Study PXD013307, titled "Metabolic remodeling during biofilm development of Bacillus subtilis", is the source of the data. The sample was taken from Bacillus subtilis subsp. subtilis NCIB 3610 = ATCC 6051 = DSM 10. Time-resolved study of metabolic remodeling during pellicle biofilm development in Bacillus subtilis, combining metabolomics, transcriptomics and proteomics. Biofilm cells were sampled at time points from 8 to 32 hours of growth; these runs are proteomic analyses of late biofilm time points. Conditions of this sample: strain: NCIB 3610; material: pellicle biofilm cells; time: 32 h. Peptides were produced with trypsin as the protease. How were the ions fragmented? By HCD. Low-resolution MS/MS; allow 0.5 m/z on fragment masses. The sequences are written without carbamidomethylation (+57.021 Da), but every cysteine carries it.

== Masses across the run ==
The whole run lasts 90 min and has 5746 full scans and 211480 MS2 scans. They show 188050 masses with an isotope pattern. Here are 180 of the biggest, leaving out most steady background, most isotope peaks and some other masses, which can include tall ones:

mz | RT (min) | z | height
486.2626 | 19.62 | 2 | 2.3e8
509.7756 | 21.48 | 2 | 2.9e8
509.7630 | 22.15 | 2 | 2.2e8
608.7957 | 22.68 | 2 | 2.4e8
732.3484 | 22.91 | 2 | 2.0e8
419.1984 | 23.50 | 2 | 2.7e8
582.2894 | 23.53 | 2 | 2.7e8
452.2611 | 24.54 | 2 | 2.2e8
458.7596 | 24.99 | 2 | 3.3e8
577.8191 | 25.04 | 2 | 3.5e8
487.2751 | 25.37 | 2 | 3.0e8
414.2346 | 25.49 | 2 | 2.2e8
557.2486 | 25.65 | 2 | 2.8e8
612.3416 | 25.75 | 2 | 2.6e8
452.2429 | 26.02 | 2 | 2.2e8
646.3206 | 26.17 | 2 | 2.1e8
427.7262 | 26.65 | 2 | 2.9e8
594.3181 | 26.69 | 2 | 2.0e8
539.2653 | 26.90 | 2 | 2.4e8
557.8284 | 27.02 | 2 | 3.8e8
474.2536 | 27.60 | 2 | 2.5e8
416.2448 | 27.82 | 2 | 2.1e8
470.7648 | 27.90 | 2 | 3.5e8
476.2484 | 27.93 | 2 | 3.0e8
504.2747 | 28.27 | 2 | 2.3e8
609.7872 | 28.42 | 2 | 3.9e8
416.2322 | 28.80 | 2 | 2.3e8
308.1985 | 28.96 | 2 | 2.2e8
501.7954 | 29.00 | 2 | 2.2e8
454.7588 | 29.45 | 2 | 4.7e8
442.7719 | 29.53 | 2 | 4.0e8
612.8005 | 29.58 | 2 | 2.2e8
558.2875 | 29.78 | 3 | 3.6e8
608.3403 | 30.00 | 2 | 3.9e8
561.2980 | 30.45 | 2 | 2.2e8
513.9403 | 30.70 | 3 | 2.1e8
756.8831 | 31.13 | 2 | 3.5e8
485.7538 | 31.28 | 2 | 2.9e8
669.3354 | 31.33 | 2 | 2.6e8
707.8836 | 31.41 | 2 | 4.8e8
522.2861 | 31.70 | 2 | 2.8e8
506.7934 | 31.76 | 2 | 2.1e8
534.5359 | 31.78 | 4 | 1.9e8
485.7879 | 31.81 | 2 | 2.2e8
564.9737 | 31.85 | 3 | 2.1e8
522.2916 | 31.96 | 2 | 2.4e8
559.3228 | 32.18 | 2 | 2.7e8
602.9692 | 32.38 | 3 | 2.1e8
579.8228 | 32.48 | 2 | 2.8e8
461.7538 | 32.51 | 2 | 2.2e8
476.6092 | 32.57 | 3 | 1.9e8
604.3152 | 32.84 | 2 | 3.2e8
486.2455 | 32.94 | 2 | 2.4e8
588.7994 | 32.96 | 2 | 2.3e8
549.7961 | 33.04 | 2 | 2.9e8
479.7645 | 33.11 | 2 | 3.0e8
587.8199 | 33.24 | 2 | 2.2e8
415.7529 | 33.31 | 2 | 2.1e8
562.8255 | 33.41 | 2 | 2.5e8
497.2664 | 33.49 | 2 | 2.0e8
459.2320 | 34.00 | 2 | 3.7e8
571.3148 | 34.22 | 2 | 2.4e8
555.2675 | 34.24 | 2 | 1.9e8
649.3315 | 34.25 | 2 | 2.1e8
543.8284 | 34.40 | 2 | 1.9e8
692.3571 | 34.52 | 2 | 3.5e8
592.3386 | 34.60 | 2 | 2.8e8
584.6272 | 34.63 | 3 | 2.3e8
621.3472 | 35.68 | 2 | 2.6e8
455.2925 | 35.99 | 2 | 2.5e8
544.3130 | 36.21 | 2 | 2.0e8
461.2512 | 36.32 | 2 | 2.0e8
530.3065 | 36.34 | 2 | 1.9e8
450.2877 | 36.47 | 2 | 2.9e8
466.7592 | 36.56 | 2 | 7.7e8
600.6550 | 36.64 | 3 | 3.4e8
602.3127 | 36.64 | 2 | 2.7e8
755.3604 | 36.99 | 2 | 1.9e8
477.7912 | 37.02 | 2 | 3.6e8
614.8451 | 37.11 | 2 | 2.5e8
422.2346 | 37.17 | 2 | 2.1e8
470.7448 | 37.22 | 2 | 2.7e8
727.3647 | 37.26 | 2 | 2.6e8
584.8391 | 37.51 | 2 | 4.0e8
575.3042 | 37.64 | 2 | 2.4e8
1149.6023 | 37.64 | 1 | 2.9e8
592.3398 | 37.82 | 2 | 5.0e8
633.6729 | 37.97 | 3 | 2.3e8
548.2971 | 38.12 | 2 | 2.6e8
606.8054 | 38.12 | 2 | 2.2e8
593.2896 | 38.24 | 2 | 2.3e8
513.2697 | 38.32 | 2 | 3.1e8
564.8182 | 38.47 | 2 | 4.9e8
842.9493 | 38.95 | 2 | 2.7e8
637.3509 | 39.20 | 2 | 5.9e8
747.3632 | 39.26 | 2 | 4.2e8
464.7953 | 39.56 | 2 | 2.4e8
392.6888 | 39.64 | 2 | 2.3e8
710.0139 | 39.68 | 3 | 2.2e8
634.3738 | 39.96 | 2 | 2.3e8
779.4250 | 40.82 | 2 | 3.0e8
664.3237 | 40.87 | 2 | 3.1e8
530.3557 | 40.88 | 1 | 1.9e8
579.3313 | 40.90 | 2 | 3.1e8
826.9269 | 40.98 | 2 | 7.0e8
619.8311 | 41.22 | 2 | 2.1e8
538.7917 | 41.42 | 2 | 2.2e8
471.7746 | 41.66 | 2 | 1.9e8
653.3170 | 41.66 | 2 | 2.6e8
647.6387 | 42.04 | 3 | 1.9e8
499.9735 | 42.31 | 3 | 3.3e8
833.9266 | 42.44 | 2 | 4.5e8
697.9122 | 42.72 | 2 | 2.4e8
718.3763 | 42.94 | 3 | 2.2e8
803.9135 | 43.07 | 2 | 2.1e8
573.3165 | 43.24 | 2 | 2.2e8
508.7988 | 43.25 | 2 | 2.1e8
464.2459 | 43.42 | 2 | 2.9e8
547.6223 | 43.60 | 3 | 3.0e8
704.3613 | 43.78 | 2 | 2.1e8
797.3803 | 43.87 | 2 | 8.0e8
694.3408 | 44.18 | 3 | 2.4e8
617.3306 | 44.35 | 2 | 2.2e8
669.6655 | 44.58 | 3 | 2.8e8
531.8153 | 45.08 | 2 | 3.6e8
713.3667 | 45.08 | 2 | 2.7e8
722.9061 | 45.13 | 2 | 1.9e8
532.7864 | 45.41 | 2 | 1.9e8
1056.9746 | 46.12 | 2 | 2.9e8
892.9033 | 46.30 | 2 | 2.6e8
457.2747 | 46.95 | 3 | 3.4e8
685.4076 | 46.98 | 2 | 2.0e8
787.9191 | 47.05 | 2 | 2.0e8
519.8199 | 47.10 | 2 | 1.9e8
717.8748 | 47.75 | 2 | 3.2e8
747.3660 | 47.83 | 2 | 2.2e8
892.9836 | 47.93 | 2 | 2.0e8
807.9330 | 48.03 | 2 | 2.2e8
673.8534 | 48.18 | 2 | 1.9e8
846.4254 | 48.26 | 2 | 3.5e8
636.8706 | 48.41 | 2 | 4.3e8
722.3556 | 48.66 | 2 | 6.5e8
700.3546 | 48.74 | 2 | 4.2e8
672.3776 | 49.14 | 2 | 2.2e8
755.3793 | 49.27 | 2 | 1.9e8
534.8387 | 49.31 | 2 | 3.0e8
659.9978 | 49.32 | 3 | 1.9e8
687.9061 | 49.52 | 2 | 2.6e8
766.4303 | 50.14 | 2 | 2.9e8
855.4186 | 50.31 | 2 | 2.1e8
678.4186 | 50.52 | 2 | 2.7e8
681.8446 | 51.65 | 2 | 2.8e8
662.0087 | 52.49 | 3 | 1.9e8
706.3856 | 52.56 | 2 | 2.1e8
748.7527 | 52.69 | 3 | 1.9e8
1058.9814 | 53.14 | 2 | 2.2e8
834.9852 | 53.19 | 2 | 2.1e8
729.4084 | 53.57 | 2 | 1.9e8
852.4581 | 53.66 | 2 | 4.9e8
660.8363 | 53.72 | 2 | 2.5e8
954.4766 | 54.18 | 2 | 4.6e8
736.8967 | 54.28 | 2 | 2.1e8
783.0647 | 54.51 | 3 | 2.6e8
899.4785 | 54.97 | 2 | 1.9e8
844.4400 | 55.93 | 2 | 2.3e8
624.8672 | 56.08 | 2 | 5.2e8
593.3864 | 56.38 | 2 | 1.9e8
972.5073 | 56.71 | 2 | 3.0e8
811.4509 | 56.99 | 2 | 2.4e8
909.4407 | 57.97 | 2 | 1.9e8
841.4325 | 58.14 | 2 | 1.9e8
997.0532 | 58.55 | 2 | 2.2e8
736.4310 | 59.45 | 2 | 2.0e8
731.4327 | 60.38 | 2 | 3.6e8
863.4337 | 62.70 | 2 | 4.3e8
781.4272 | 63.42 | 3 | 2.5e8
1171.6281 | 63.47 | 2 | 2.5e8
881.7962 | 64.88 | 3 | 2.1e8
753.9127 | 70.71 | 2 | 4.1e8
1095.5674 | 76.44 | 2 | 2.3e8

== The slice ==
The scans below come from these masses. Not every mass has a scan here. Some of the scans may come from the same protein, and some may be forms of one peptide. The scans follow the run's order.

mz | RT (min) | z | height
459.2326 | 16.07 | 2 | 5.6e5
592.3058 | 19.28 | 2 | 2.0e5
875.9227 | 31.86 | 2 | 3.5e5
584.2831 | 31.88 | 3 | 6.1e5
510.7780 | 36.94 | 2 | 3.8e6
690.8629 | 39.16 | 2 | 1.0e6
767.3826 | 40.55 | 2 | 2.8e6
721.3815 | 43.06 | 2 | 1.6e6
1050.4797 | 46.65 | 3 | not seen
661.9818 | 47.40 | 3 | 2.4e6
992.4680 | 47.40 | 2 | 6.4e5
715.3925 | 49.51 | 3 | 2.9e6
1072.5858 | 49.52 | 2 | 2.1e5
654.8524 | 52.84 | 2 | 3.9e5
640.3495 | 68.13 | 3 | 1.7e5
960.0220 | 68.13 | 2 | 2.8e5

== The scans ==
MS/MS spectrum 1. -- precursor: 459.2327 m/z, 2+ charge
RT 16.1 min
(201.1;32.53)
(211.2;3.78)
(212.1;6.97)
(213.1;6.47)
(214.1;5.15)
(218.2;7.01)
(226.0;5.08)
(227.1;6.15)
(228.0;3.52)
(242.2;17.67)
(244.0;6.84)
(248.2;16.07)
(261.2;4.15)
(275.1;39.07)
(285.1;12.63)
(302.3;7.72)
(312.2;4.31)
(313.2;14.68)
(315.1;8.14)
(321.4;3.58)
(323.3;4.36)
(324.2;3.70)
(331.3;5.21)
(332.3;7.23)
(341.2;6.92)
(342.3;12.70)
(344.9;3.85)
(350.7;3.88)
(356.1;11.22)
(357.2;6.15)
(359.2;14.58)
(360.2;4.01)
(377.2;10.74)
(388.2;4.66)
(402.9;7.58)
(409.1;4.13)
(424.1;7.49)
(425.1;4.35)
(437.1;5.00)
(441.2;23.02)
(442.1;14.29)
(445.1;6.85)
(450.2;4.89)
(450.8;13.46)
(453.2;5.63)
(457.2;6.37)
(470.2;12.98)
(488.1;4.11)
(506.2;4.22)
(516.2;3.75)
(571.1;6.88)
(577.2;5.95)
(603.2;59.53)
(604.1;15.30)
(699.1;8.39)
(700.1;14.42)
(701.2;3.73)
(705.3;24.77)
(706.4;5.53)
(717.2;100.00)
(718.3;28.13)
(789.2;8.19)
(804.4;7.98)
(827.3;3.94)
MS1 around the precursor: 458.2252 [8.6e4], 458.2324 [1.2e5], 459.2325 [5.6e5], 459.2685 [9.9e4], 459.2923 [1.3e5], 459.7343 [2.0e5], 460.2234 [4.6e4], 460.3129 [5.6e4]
Labelled peaks: 248.2 -> y(2) +TK | 377.2 -> y(3) +E | 506.2 -> y(4) +E | 603.2 -> y(5) +P | 717.2 -> y(6) +N | 201.1 -> b(2) +TV | 315.1 -> b(3) +N | 488.1 -> y(4)-H2O | 359.2 -> y(3)-H2O or y(6)(2+) | 604.1 -> y(5) M+1 | 718.3 -> y(6) M+1
ID: TVNPEETK
ID confidence: high
From: tRNA threonylcarbamoyladenosine biosynthesis protein TsaE (tsaE, O05515)

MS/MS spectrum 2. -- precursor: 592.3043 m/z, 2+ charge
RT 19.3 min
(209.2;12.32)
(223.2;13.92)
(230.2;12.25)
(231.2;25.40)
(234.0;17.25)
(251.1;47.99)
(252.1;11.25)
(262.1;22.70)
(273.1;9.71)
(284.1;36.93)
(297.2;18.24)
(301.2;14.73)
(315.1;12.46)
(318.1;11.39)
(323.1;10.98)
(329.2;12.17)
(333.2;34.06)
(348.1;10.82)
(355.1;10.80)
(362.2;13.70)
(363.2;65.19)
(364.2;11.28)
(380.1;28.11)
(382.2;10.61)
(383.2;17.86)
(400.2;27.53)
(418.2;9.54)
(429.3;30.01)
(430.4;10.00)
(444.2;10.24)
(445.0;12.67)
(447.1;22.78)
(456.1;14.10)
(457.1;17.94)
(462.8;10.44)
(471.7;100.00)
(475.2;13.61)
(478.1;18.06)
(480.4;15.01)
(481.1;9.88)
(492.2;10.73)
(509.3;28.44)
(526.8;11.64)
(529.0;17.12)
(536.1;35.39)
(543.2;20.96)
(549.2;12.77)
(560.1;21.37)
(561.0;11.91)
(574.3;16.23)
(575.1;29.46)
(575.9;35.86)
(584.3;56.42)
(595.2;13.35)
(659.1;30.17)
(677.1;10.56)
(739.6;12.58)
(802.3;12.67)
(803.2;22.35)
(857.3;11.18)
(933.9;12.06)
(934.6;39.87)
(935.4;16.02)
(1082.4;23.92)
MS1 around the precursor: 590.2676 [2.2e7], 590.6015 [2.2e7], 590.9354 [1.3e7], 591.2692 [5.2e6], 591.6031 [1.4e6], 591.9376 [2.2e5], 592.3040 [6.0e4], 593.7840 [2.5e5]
Labelled peaks: 802.3 -> y(8) | 536.1 -> y(10)(2+) +HM | 251.1 -> b(2) +IH | 382.2 -> b(3) +M | 329.2 -> y(3)-NH3 | 223.2 -> a(2)
ID: IHMTGQAVGNR
ID confidence: fairly high
From: HTH-type transcriptional regulator LrpB (lrpB, P96653)

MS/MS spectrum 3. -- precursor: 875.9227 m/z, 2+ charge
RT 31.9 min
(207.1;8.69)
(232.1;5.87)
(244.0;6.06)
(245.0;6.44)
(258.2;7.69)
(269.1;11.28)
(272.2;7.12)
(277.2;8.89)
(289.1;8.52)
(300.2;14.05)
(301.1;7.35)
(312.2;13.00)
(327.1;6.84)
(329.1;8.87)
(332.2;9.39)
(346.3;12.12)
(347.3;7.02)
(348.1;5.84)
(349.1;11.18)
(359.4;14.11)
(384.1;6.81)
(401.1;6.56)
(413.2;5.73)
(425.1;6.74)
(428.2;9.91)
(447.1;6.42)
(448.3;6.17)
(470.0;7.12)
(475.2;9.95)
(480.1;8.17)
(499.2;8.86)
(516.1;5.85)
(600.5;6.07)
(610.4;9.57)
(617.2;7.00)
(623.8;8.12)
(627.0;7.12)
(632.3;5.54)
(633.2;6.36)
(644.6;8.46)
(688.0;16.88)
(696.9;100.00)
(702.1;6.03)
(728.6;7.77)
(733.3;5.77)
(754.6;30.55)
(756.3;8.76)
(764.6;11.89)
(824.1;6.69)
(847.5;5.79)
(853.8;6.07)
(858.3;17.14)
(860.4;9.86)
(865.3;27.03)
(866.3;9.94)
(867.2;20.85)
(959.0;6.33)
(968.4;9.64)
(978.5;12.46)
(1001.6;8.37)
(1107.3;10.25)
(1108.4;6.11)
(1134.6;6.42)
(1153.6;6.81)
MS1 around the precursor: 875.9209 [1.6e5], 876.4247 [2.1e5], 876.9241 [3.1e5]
Labelled peaks: 289.1 -> y(2) +NR | 346.3 -> y(3) +G | 516.1 -> y(5) +AV | 617.2 -> y(6) +T | 764.6 -> y(7) +F | 865.3 -> y(8) +T | 978.5 -> y(9) +I | 1107.3 -> y(10) +E | 696.9 -> y(12)(2+) +ER | 754.6 -> y(13)(2+) +D | 244.0 -> b(3) +AGD | 1134.6 -> b(10) | 272.2 -> y(2)-NH3 | 329.1 -> y(3)-NH3 | 428.2 -> y(4)-NH3 | 499.2 -> y(5)-NH3 | 847.5 -> y(8)-H2O | 688.0 -> y(12)-H2O(2+) | 756.3 -> b(7)-NH3 | 867.2 -> precursor-H2O(2+) | 866.3 -> y(8) M+1 | 1108.4 -> y(10) M+1
ID: AGDDEREITFTAVGNR
ID confidence: high
From: tRNA threonylcarbamoyladenosine biosynthesis protein TsaE (tsaE, O05515)

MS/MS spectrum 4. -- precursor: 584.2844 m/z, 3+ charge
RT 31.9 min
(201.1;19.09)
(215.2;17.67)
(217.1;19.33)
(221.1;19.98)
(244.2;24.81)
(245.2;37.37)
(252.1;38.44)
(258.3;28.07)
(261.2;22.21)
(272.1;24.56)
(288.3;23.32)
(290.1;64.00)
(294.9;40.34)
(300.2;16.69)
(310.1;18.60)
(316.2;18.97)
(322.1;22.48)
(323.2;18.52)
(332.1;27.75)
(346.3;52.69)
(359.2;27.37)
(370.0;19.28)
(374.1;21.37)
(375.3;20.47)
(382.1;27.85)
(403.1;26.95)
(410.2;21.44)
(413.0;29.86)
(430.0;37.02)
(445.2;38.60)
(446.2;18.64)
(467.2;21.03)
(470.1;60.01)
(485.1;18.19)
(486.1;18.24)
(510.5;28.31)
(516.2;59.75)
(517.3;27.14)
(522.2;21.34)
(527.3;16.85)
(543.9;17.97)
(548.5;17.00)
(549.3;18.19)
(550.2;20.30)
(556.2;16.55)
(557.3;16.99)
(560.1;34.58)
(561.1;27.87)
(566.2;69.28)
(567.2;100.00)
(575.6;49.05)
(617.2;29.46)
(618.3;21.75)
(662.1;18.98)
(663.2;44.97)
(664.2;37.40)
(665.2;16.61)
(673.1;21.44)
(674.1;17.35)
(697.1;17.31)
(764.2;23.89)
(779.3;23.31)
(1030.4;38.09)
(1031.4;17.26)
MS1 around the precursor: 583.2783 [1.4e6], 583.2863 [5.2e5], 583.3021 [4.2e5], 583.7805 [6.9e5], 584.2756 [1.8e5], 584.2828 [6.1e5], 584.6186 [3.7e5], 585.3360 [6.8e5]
The same neutral mass as scan 3, in a different charge state and at about the same time. Shared peaks include scan 3's b(3), y(3), y(5), y(6), y(7) and y(12)(2+).
Labelled peaks: 346.3 -> y(3) +GNR | 445.2 -> y(4) +V | 516.2 -> y(5) +A | 617.2 -> y(6) +T | 764.2 -> y(7) +F | 697.1 -> y(12)(2+) | 244.2 -> b(3) +AGD | 359.2 -> b(4) +D | 272.1 -> y(2)-NH3 | 470.1 -> b(5)-H2O | 517.3 -> y(5) M+1
ID: AGDDEREITFTAVGNR
ID confidence: high
From: tRNA threonylcarbamoyladenosine biosynthesis protein TsaE (tsaE, O05515)

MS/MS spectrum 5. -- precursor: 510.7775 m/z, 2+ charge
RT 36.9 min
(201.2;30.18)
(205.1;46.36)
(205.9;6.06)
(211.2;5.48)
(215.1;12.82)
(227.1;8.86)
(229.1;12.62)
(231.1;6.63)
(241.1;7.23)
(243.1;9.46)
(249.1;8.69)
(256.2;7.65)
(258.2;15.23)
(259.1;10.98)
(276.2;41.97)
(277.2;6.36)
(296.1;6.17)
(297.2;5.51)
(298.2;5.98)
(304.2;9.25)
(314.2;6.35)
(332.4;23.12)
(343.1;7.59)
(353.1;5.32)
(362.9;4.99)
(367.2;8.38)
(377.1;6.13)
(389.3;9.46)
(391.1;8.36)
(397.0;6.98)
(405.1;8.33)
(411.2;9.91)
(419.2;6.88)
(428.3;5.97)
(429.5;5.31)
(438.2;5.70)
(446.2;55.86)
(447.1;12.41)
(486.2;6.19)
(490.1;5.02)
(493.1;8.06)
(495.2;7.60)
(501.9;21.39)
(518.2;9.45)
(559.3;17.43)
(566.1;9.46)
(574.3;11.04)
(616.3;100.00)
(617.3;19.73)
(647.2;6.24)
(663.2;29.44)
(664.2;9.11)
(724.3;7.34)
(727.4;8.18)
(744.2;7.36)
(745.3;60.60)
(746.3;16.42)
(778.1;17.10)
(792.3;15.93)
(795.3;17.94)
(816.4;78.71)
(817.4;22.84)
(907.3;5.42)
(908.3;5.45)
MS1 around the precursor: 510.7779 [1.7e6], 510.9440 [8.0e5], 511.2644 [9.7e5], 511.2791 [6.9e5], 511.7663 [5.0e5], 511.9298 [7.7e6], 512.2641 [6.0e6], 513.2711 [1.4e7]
Labelled peaks: 389.3 -> y(3) +ITR | 446.2 -> y(4) +G | 559.3 -> y(5) +L | 616.3 -> y(6) +G | 816.4 -> y(8) +AE | 205.1 -> b(2) +GF | 405.1 -> b(4) +AE | 428.3 -> y(4)-H2O | 377.1 -> a(4) | 258.2 -> b(3)-H2O or y(2)-H2O | 276.2 -> y(2) or b(3) | 727.4 -> b(8)-H2O or y(7)-H2O | 745.3 -> y(7) or b(8) | 501.9 -> precursor-H2O(2+) | 447.1 -> y(4) M+1 | 617.3 -> y(6) M+1 | 817.4 -> y(8) M+1
ID: GFAEGLGITR
ID confidence: high
From: tRNA threonylcarbamoyladenosine biosynthesis protein TsaE (tsaE, O05515)

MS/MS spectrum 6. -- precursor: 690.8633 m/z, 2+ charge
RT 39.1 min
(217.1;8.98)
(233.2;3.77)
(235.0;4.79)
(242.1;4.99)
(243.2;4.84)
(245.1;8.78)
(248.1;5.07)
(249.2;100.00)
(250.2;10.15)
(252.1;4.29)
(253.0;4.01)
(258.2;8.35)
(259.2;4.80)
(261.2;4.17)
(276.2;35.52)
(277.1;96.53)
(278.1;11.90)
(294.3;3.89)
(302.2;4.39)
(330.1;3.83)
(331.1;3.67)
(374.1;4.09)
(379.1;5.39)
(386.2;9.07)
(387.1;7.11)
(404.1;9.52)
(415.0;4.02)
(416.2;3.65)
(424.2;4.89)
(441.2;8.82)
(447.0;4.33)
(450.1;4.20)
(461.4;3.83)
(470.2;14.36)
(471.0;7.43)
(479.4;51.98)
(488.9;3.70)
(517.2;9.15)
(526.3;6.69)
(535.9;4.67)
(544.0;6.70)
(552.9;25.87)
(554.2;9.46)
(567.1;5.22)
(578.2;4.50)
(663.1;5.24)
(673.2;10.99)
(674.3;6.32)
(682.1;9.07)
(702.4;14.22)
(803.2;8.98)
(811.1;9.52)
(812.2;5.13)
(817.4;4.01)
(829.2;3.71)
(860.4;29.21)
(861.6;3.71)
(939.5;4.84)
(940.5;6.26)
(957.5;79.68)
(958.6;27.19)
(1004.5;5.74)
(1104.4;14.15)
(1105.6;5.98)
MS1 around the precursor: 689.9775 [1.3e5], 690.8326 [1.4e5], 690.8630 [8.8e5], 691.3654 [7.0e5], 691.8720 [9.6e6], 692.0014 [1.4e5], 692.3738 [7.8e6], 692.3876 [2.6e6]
Labelled peaks: 276.2 -> y(2) +EK | 404.1 -> y(3) +Q | 517.2 -> y(4) +I | 702.4 -> y(6) +GQ | 860.4 -> y(8) +GT | 957.5 -> y(9) +P | 479.4 -> y(9)(2+) | 1104.4 -> y(10) +F | 552.9 -> y(10)(2+) | 277.1 -> b(2) +YL | 424.2 -> b(3) +F | 578.2 -> b(5) +PG | 1105.6 -> b(10) | 258.2 -> y(2)-H2O | 386.2 -> y(3)-H2O | 939.5 -> y(9)-H2O | 940.5 -> y(9)-NH3 | 470.2 -> y(9)-H2O(2+) | 249.2 -> a(2) | 682.1 -> precursor-H2O(2+) | 861.6 -> y(8) M+1 | 958.6 -> y(9) M+1
ID: YLFPGTGQIQEK
ID confidence: high
From: Acetoin utilization protein AcuC (acuC, P39067)

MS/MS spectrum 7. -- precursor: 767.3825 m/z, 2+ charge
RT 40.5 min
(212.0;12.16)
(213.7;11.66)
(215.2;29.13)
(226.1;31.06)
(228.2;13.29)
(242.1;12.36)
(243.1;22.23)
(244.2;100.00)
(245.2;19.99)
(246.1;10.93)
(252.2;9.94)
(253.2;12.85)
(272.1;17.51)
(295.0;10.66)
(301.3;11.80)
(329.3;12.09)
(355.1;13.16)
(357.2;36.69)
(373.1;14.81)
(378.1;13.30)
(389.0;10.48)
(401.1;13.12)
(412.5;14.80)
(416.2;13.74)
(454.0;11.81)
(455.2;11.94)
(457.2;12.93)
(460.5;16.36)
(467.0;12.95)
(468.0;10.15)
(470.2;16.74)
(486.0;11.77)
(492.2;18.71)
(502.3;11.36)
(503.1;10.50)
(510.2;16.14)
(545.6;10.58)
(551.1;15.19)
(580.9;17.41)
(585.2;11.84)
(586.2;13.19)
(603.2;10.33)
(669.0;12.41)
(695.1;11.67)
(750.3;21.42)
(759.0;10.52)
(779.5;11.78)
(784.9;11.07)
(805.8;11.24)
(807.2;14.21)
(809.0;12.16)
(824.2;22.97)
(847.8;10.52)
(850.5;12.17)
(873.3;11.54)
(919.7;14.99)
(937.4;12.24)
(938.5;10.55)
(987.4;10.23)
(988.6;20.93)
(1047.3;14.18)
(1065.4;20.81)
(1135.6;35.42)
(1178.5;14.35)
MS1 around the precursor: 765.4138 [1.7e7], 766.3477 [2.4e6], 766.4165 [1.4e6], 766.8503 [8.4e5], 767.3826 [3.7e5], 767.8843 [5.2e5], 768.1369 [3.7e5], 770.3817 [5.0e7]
Labelled peaks: 272.1 -> y(2) +PR | 373.1 -> y(3) +T | 585.2 -> y(5) +IV | 987.4 -> y(9) | 215.2 -> b(2) +TI | 329.3 -> b(3) +N | 455.2 -> y(4)-NH3
ID: TINAFDDGDIVTPR
ID confidence: fairly high
From: Acetoin utilization protein AcuC (acuC, P39067)

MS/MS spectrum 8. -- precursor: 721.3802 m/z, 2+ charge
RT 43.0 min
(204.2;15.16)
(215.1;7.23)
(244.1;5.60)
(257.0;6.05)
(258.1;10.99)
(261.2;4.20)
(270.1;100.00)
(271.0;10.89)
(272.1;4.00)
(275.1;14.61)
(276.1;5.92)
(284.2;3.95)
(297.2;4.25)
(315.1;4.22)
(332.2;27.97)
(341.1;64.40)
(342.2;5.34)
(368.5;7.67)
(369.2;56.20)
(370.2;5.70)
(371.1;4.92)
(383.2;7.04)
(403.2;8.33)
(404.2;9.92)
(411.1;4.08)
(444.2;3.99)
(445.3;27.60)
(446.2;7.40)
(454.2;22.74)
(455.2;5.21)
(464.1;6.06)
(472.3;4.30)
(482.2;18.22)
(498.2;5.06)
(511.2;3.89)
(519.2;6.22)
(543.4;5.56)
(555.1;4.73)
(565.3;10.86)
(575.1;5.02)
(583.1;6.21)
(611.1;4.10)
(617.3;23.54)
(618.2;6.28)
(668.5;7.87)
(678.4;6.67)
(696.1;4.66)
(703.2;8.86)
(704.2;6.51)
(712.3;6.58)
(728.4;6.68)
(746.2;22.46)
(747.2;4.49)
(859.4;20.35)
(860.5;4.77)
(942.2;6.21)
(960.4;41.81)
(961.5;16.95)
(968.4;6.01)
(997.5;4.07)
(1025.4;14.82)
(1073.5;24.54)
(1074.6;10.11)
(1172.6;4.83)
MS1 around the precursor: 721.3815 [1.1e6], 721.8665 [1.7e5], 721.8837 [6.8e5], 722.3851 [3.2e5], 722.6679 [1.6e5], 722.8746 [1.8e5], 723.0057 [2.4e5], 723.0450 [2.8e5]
Labelled peaks: 204.2 -> y(2) +GK | 275.1 -> y(3) +A | 332.2 -> y(4) +G | 445.3 -> y(5) +L | 617.3 -> y(7) +GD | 746.2 -> y(8) +E | 859.4 -> y(9) +L | 960.4 -> y(10) +T | 1073.5 -> y(11) +L | 1172.6 -> y(12) +V | 270.1 -> b(3) +PGD | 369.2 -> b(4) +V | 482.2 -> b(5) +L | 997.5 -> b(10) | 257.0 -> y(3)-H2O | 258.1 -> y(3)-NH3 | 315.1 -> y(4)-NH3 | 728.4 -> y(8)-H2O | 565.3 -> b(6)-H2O | 678.4 -> b(7)-H2O | 341.1 -> a(4) | 454.2 -> a(5) | 712.3 -> precursor-H2O(2+) | 370.2 -> b(4) M+1 | 446.2 -> y(5) M+1 | 618.2 -> y(7) M+1 | 747.2 -> y(8) M+1 | 860.5 -> y(9) M+1 | 961.5 -> y(10) M+1 | 1074.6 -> y(11) M+1
ID: PGDVLTLEGDLGAGK
ID confidence: high
From: tRNA threonylcarbamoyladenosine biosynthesis protein TsaE (tsaE, O05515)

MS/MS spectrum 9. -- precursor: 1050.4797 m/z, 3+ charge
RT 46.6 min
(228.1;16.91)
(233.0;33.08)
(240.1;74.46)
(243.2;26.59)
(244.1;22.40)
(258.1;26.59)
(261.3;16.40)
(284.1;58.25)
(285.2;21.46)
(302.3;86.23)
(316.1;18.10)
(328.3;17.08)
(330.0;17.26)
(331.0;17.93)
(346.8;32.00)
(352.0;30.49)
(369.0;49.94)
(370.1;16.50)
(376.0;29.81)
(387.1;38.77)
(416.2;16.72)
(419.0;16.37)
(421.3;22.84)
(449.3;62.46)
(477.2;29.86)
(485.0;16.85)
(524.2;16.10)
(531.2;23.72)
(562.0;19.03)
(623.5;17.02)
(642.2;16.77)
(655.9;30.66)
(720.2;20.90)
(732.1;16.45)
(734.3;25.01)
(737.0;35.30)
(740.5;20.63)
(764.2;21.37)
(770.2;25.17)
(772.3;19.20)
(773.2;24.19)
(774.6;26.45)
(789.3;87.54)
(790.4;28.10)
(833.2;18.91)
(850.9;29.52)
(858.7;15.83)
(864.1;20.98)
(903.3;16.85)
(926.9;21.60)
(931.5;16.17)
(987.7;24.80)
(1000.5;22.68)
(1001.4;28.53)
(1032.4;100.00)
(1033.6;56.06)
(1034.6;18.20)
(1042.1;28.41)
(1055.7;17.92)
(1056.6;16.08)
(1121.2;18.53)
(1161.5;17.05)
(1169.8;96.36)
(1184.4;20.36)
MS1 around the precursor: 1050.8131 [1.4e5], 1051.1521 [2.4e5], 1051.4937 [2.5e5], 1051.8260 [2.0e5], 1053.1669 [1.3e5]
Labelled peaks: 346.8 -> y(5)(2+) | 789.3 -> y(6) +P | 1055.7 -> y(8) +EH | 1121.2 -> y(17)(2+) | 1169.8 -> y(18)(2+) +P | 302.3 -> b(3) +DSV | 449.3 -> b(4) +F | 790.4 -> y(6) M+1
ID: DSVFIYSPSYQTYMFHQEHPFNQQR
ID confidence: fairly high
From: Acetoin utilization protein AcuC (acuC, P39067)

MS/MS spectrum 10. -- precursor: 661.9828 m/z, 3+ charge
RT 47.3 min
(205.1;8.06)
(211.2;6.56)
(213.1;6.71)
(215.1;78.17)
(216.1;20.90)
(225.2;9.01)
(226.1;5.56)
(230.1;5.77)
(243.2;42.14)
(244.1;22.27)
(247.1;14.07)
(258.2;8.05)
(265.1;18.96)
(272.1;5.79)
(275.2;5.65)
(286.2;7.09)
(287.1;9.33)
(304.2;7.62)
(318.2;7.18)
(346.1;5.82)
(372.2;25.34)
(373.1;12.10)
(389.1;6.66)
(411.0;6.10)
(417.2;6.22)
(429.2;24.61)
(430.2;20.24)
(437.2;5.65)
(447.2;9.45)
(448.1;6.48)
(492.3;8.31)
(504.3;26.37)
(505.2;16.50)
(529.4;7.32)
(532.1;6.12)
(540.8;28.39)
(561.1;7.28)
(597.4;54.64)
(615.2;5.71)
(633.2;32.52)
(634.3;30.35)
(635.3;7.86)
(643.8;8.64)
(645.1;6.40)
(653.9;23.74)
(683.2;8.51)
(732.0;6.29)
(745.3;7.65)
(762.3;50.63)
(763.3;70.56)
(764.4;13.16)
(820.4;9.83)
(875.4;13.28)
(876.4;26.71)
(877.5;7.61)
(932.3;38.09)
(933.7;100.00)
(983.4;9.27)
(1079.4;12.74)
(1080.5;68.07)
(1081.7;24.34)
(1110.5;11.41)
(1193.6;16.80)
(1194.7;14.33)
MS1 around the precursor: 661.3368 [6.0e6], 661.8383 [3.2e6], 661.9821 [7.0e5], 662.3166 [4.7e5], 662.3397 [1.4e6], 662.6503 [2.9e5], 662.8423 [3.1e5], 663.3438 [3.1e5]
Labelled peaks: 437.2 -> y(3) +VYR | 683.2 -> y(5) +MD | 820.4 -> y(6) +H | 983.4 -> y(7) +Y | 1193.6 -> y(9) +PL | 597.4 -> y(9)(2+) | 653.9 -> y(10)(2+) +L | 732.0 -> y(12)(2+) +GV | 275.2 -> b(2)-H2O | 389.1 -> b(3)-H2O | 504.3 -> b(4)-H2O | 561.1 -> b(5)-H2O | 265.1 -> a(2) | 763.3 -> a(7) | 492.3 -> y(7)(2+) or b(9)-H2O(2+) | 1194.7 -> y(9) M+1
ID: EYNDGVLPLYHMDVYR
ID confidence: fairly high
From: tRNA threonylcarbamoyladenosine biosynthesis protein TsaE (tsaE, O05515)

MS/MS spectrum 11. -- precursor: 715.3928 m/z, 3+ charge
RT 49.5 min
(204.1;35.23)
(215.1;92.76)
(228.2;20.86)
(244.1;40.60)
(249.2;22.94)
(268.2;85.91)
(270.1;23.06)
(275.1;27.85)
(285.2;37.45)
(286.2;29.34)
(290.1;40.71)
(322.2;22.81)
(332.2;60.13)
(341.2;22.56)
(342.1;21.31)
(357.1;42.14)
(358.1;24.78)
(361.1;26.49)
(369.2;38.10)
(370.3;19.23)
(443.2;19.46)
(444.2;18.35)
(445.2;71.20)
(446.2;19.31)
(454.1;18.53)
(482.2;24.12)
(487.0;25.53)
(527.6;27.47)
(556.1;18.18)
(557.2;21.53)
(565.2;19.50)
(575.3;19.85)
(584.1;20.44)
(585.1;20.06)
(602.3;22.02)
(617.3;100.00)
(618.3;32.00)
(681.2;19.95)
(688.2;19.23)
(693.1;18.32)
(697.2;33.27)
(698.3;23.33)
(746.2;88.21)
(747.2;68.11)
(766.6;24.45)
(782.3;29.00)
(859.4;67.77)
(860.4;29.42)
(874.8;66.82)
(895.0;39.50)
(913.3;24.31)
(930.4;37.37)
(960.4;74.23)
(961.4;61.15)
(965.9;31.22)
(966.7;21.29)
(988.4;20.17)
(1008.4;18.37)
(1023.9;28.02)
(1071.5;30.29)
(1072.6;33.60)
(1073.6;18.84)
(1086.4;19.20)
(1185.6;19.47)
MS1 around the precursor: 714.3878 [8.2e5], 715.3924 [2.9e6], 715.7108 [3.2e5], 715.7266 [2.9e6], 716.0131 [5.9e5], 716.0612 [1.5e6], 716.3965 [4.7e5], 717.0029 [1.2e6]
Against scan 8, this peptide measures about 702.41 Da heavier. The peaks in common include that scan's y(2), y(3), y(4), y(5), y(7), y(8), y(9) and y(10). Shifted by that mass: that scan's b(4) to 1071.5 (b(11) here).
Labelled peaks: 204.1 -> y(2) +GK | 275.1 -> y(3) +A | 332.2 -> y(4) +G | 445.2 -> y(5) +L | 617.3 -> y(7) +GD | 746.2 -> y(8) +E | 859.4 -> y(9) +L | 960.4 -> y(10) +T | 895.0 -> y(18)(2+) | 930.4 -> y(19)(2+) +A | 965.9 -> y(20)(2+) +A | 215.1 -> b(2) +LT | 357.1 -> b(4) +AA | 575.3 -> b(6) +FA | 487.0 -> b(10)(2+) | 1071.5 -> b(11) +V | 557.2 -> b(6)-H2O | 446.2 -> y(5) M+1 | 618.3 -> y(7) M+1 | 860.4 -> y(9) M+1
ID: LTAAFAKPGDVLTLEGDLGAGK
ID confidence: high
From: tRNA threonylcarbamoyladenosine biosynthesis protein TsaE (tsaE, O05515)

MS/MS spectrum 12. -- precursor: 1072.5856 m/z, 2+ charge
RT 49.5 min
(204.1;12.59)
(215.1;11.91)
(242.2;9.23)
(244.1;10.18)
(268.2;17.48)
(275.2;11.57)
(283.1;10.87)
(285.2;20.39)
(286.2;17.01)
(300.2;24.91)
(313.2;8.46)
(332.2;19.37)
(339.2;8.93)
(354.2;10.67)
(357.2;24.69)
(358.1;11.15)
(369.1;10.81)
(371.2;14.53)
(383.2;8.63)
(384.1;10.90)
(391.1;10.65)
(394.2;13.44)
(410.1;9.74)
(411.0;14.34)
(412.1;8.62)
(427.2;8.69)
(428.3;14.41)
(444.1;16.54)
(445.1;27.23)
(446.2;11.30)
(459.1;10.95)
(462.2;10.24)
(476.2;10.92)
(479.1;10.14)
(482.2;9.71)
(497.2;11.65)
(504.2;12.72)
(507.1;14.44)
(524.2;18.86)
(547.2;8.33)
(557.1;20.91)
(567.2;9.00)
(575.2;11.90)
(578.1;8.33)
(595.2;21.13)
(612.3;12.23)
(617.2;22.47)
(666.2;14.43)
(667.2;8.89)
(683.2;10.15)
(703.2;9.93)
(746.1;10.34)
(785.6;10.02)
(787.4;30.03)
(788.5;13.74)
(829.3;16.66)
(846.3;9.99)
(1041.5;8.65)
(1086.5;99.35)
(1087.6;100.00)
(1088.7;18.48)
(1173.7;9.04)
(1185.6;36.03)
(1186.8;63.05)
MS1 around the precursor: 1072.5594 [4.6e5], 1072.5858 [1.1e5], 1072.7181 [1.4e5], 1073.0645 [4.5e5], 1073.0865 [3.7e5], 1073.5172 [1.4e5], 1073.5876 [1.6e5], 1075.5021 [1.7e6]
The same neutral mass as scan 11, at another charge and at about the same time. Recurring here: scan 11's b(2), b(4), b(6), y(2), y(3), y(4), y(5) and y(7).
Labelled peaks: 204.1 -> y(2) +GK | 275.2 -> y(3) +A | 332.2 -> y(4) +G | 445.1 -> y(5) +L | 617.2 -> y(7) +GD | 215.1 -> b(2) +LT | 286.2 -> b(3) +A | 357.2 -> b(4) +A | 504.2 -> b(5) +F | 575.2 -> b(6) +A | 703.2 -> b(7) +K | 427.2 -> y(5)-H2O | 268.2 -> b(3)-H2O | 339.2 -> b(4)-H2O | 476.2 -> a(5) | 446.2 -> y(5) M+1
ID: LTAAFAKPGDVLTLEGDLGAGK
ID confidence: high
From: tRNA threonylcarbamoyladenosine biosynthesis protein TsaE (tsaE, O05515)

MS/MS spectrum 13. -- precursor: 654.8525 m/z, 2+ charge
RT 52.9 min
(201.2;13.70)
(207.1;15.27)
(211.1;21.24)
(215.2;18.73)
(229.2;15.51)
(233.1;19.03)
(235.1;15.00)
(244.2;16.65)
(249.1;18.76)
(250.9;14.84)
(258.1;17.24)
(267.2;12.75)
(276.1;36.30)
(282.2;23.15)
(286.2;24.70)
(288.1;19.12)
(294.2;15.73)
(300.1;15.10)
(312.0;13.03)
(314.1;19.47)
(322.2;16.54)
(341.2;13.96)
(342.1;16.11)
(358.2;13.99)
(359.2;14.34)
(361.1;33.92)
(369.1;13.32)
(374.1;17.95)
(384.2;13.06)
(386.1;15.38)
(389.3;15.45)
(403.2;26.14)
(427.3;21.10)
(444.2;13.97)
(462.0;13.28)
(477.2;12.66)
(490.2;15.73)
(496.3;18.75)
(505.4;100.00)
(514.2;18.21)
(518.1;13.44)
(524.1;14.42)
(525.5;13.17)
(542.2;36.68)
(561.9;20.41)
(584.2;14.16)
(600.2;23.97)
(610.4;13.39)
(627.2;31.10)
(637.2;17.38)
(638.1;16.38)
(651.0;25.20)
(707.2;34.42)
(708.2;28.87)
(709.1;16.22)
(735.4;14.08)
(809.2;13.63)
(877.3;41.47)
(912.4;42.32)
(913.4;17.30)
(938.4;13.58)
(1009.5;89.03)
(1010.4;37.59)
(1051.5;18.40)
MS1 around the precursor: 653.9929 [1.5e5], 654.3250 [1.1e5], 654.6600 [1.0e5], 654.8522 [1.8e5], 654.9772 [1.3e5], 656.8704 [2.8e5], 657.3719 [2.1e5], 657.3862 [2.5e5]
Labelled peaks: 403.2 -> y(3) +EVR | 912.4 -> y(8) | 1009.5 -> y(9) +P | 505.4 -> y(9)(2+) | 561.9 -> y(10)(2+) +I | 300.1 -> b(3) +VSI | 386.1 -> y(3)-NH3 | 282.2 -> b(3)-H2O | 913.4 -> y(8) M+1 | 1010.4 -> y(9) M+1
ID: VSIPGFGTFEVR
ID confidence: medium
From: SPbeta prophage-derived DNA-binding protein HU 2 (hup2, P68573), if the peptide is right

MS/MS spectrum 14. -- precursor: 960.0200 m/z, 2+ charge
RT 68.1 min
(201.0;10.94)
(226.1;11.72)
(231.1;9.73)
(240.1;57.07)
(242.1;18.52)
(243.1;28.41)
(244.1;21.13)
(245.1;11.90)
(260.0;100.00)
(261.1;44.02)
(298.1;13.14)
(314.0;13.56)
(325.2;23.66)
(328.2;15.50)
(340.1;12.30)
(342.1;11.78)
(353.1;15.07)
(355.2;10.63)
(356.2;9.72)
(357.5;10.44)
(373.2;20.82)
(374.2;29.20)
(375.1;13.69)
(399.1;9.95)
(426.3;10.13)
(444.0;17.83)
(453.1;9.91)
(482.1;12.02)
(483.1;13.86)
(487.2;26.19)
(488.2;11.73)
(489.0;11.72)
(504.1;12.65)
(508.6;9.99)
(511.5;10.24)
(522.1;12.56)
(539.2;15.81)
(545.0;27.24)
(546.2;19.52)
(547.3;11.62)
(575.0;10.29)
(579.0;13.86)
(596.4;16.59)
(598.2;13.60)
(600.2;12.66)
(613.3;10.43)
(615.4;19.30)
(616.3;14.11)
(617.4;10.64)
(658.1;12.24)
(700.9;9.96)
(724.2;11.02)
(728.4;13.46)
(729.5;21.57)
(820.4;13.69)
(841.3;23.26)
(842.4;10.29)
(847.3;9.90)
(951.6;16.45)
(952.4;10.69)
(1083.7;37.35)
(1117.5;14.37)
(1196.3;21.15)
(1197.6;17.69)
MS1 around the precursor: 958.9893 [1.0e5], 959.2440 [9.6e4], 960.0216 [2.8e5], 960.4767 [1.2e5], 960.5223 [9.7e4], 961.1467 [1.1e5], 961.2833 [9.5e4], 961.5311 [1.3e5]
Labelled peaks: 374.2 -> y(3) +LNK | 487.2 -> y(4) +L | 615.4 -> y(5) +Q | 728.4 -> y(6) +L | 260.0 -> b(2) +MQ | 373.2 -> b(3) +I | 488.2 -> b(4) +D | 242.1 -> b(2)-H2O | 355.2 -> b(3)-H2O | 243.1 -> y(2)-H2O or b(2)-NH3
ID: MQIDSIDFQILQLLNK
ID confidence: high
From: HTH-type transcriptional regulator LrpB (lrpB, P96653)

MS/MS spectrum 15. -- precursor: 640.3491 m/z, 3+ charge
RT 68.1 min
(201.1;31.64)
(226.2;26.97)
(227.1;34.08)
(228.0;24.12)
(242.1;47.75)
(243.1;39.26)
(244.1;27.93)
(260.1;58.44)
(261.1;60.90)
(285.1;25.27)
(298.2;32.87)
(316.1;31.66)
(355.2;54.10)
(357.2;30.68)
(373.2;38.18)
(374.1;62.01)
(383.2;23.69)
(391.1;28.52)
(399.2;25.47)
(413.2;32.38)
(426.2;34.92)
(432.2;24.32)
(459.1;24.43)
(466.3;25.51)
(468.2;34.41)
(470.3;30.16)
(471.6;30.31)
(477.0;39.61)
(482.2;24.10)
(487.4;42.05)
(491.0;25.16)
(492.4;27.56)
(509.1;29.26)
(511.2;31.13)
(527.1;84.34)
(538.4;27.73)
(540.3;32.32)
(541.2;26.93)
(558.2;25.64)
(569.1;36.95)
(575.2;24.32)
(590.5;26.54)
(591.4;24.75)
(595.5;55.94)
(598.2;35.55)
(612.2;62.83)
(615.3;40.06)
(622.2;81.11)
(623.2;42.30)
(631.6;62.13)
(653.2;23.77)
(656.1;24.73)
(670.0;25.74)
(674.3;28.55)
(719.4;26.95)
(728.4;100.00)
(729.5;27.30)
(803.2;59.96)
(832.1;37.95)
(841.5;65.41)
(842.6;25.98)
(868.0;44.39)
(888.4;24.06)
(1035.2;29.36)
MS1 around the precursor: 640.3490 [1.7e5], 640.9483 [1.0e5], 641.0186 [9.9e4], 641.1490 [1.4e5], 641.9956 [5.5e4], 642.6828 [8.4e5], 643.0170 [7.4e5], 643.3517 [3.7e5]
Same neutral mass as scan 14, at another charge and at about the same time. Shared peaks include scan 14's b(2), b(3), y(3), y(4), y(5) and y(6).
Labelled peaks: 261.1 -> y(2) +NK | 374.1 -> y(3) +L | 487.4 -> y(4) +L | 615.3 -> y(5) +Q | 728.4 -> y(6) +L | 841.5 -> y(7) +I | 260.1 -> b(2) +MQ | 373.2 -> b(3) +I | 575.2 -> b(5) +DS | 653.2 -> b(11)(2+) | 558.2 -> b(5)-NH3 | 729.5 -> y(6) M+1 | 842.6 -> y(7) M+1
ID: MQIDSIDFQILQLLNK
ID confidence: high
From: HTH-type transcriptional regulator LrpB (lrpB, P96653)

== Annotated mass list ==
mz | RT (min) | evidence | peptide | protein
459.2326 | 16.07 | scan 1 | TVNPEETK | tsaE
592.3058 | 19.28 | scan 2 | IHMTGQAVGNR | lrpB
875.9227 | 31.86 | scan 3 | AGDDEREITFTAVGNR | tsaE
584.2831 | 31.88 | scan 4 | AGDDEREITFTAVGNR | tsaE
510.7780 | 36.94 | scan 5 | GFAEGLGITR | tsaE
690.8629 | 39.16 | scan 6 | YLFPGTGQIQEK | acuC
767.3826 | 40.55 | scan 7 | TINAFDDGDIVTPR | acuC
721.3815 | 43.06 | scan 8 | PGDVLTLEGDLGAGK | tsaE
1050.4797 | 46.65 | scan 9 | DSVFIYSPSYQTYMFHQEHPFNQQR | acuC
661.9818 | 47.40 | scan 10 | EYNDGVLPLYHMDVYR | tsaE
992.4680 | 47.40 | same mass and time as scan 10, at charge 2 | EYNDGVLPLYHMDVYR | tsaE
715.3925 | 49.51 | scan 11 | LTAAFAKPGDVLTLEGDLGAGK | tsaE
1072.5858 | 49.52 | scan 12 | LTAAFAKPGDVLTLEGDLGAGK | tsaE
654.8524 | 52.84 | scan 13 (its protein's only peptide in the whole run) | VSIPGFGTFEVR (uncertain) | hup2, if the peptide is right (rests on one peptide)
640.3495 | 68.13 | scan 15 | MQIDSIDFQILQLLNK | lrpB
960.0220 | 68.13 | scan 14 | MQIDSIDFQILQLLNK | lrpB

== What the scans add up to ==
- Scans 1, 3, 4, 5, 8, 10, 11 and 12: 6 peptides of tRNA threonylcarbamoyladenosine biosynthesis protein TsaE (tsaE, O05515). These scans cover residues 8-15, 20-41, 47-56, 68-83 and 127-142 of its 158 residues.
- Scans 2, 14 and 15: 2 peptides of HTH-type transcriptional regulator LrpB (lrpB, P96653). These scans cover residues 1-16 and 29-39 of its 149 residues.
- Scans 6, 7 and 9: 3 peptides of Acetoin utilization protein AcuC (acuC, P39067). These scans cover residues 3-27, 37-50 and 197-208 of its 387 residues.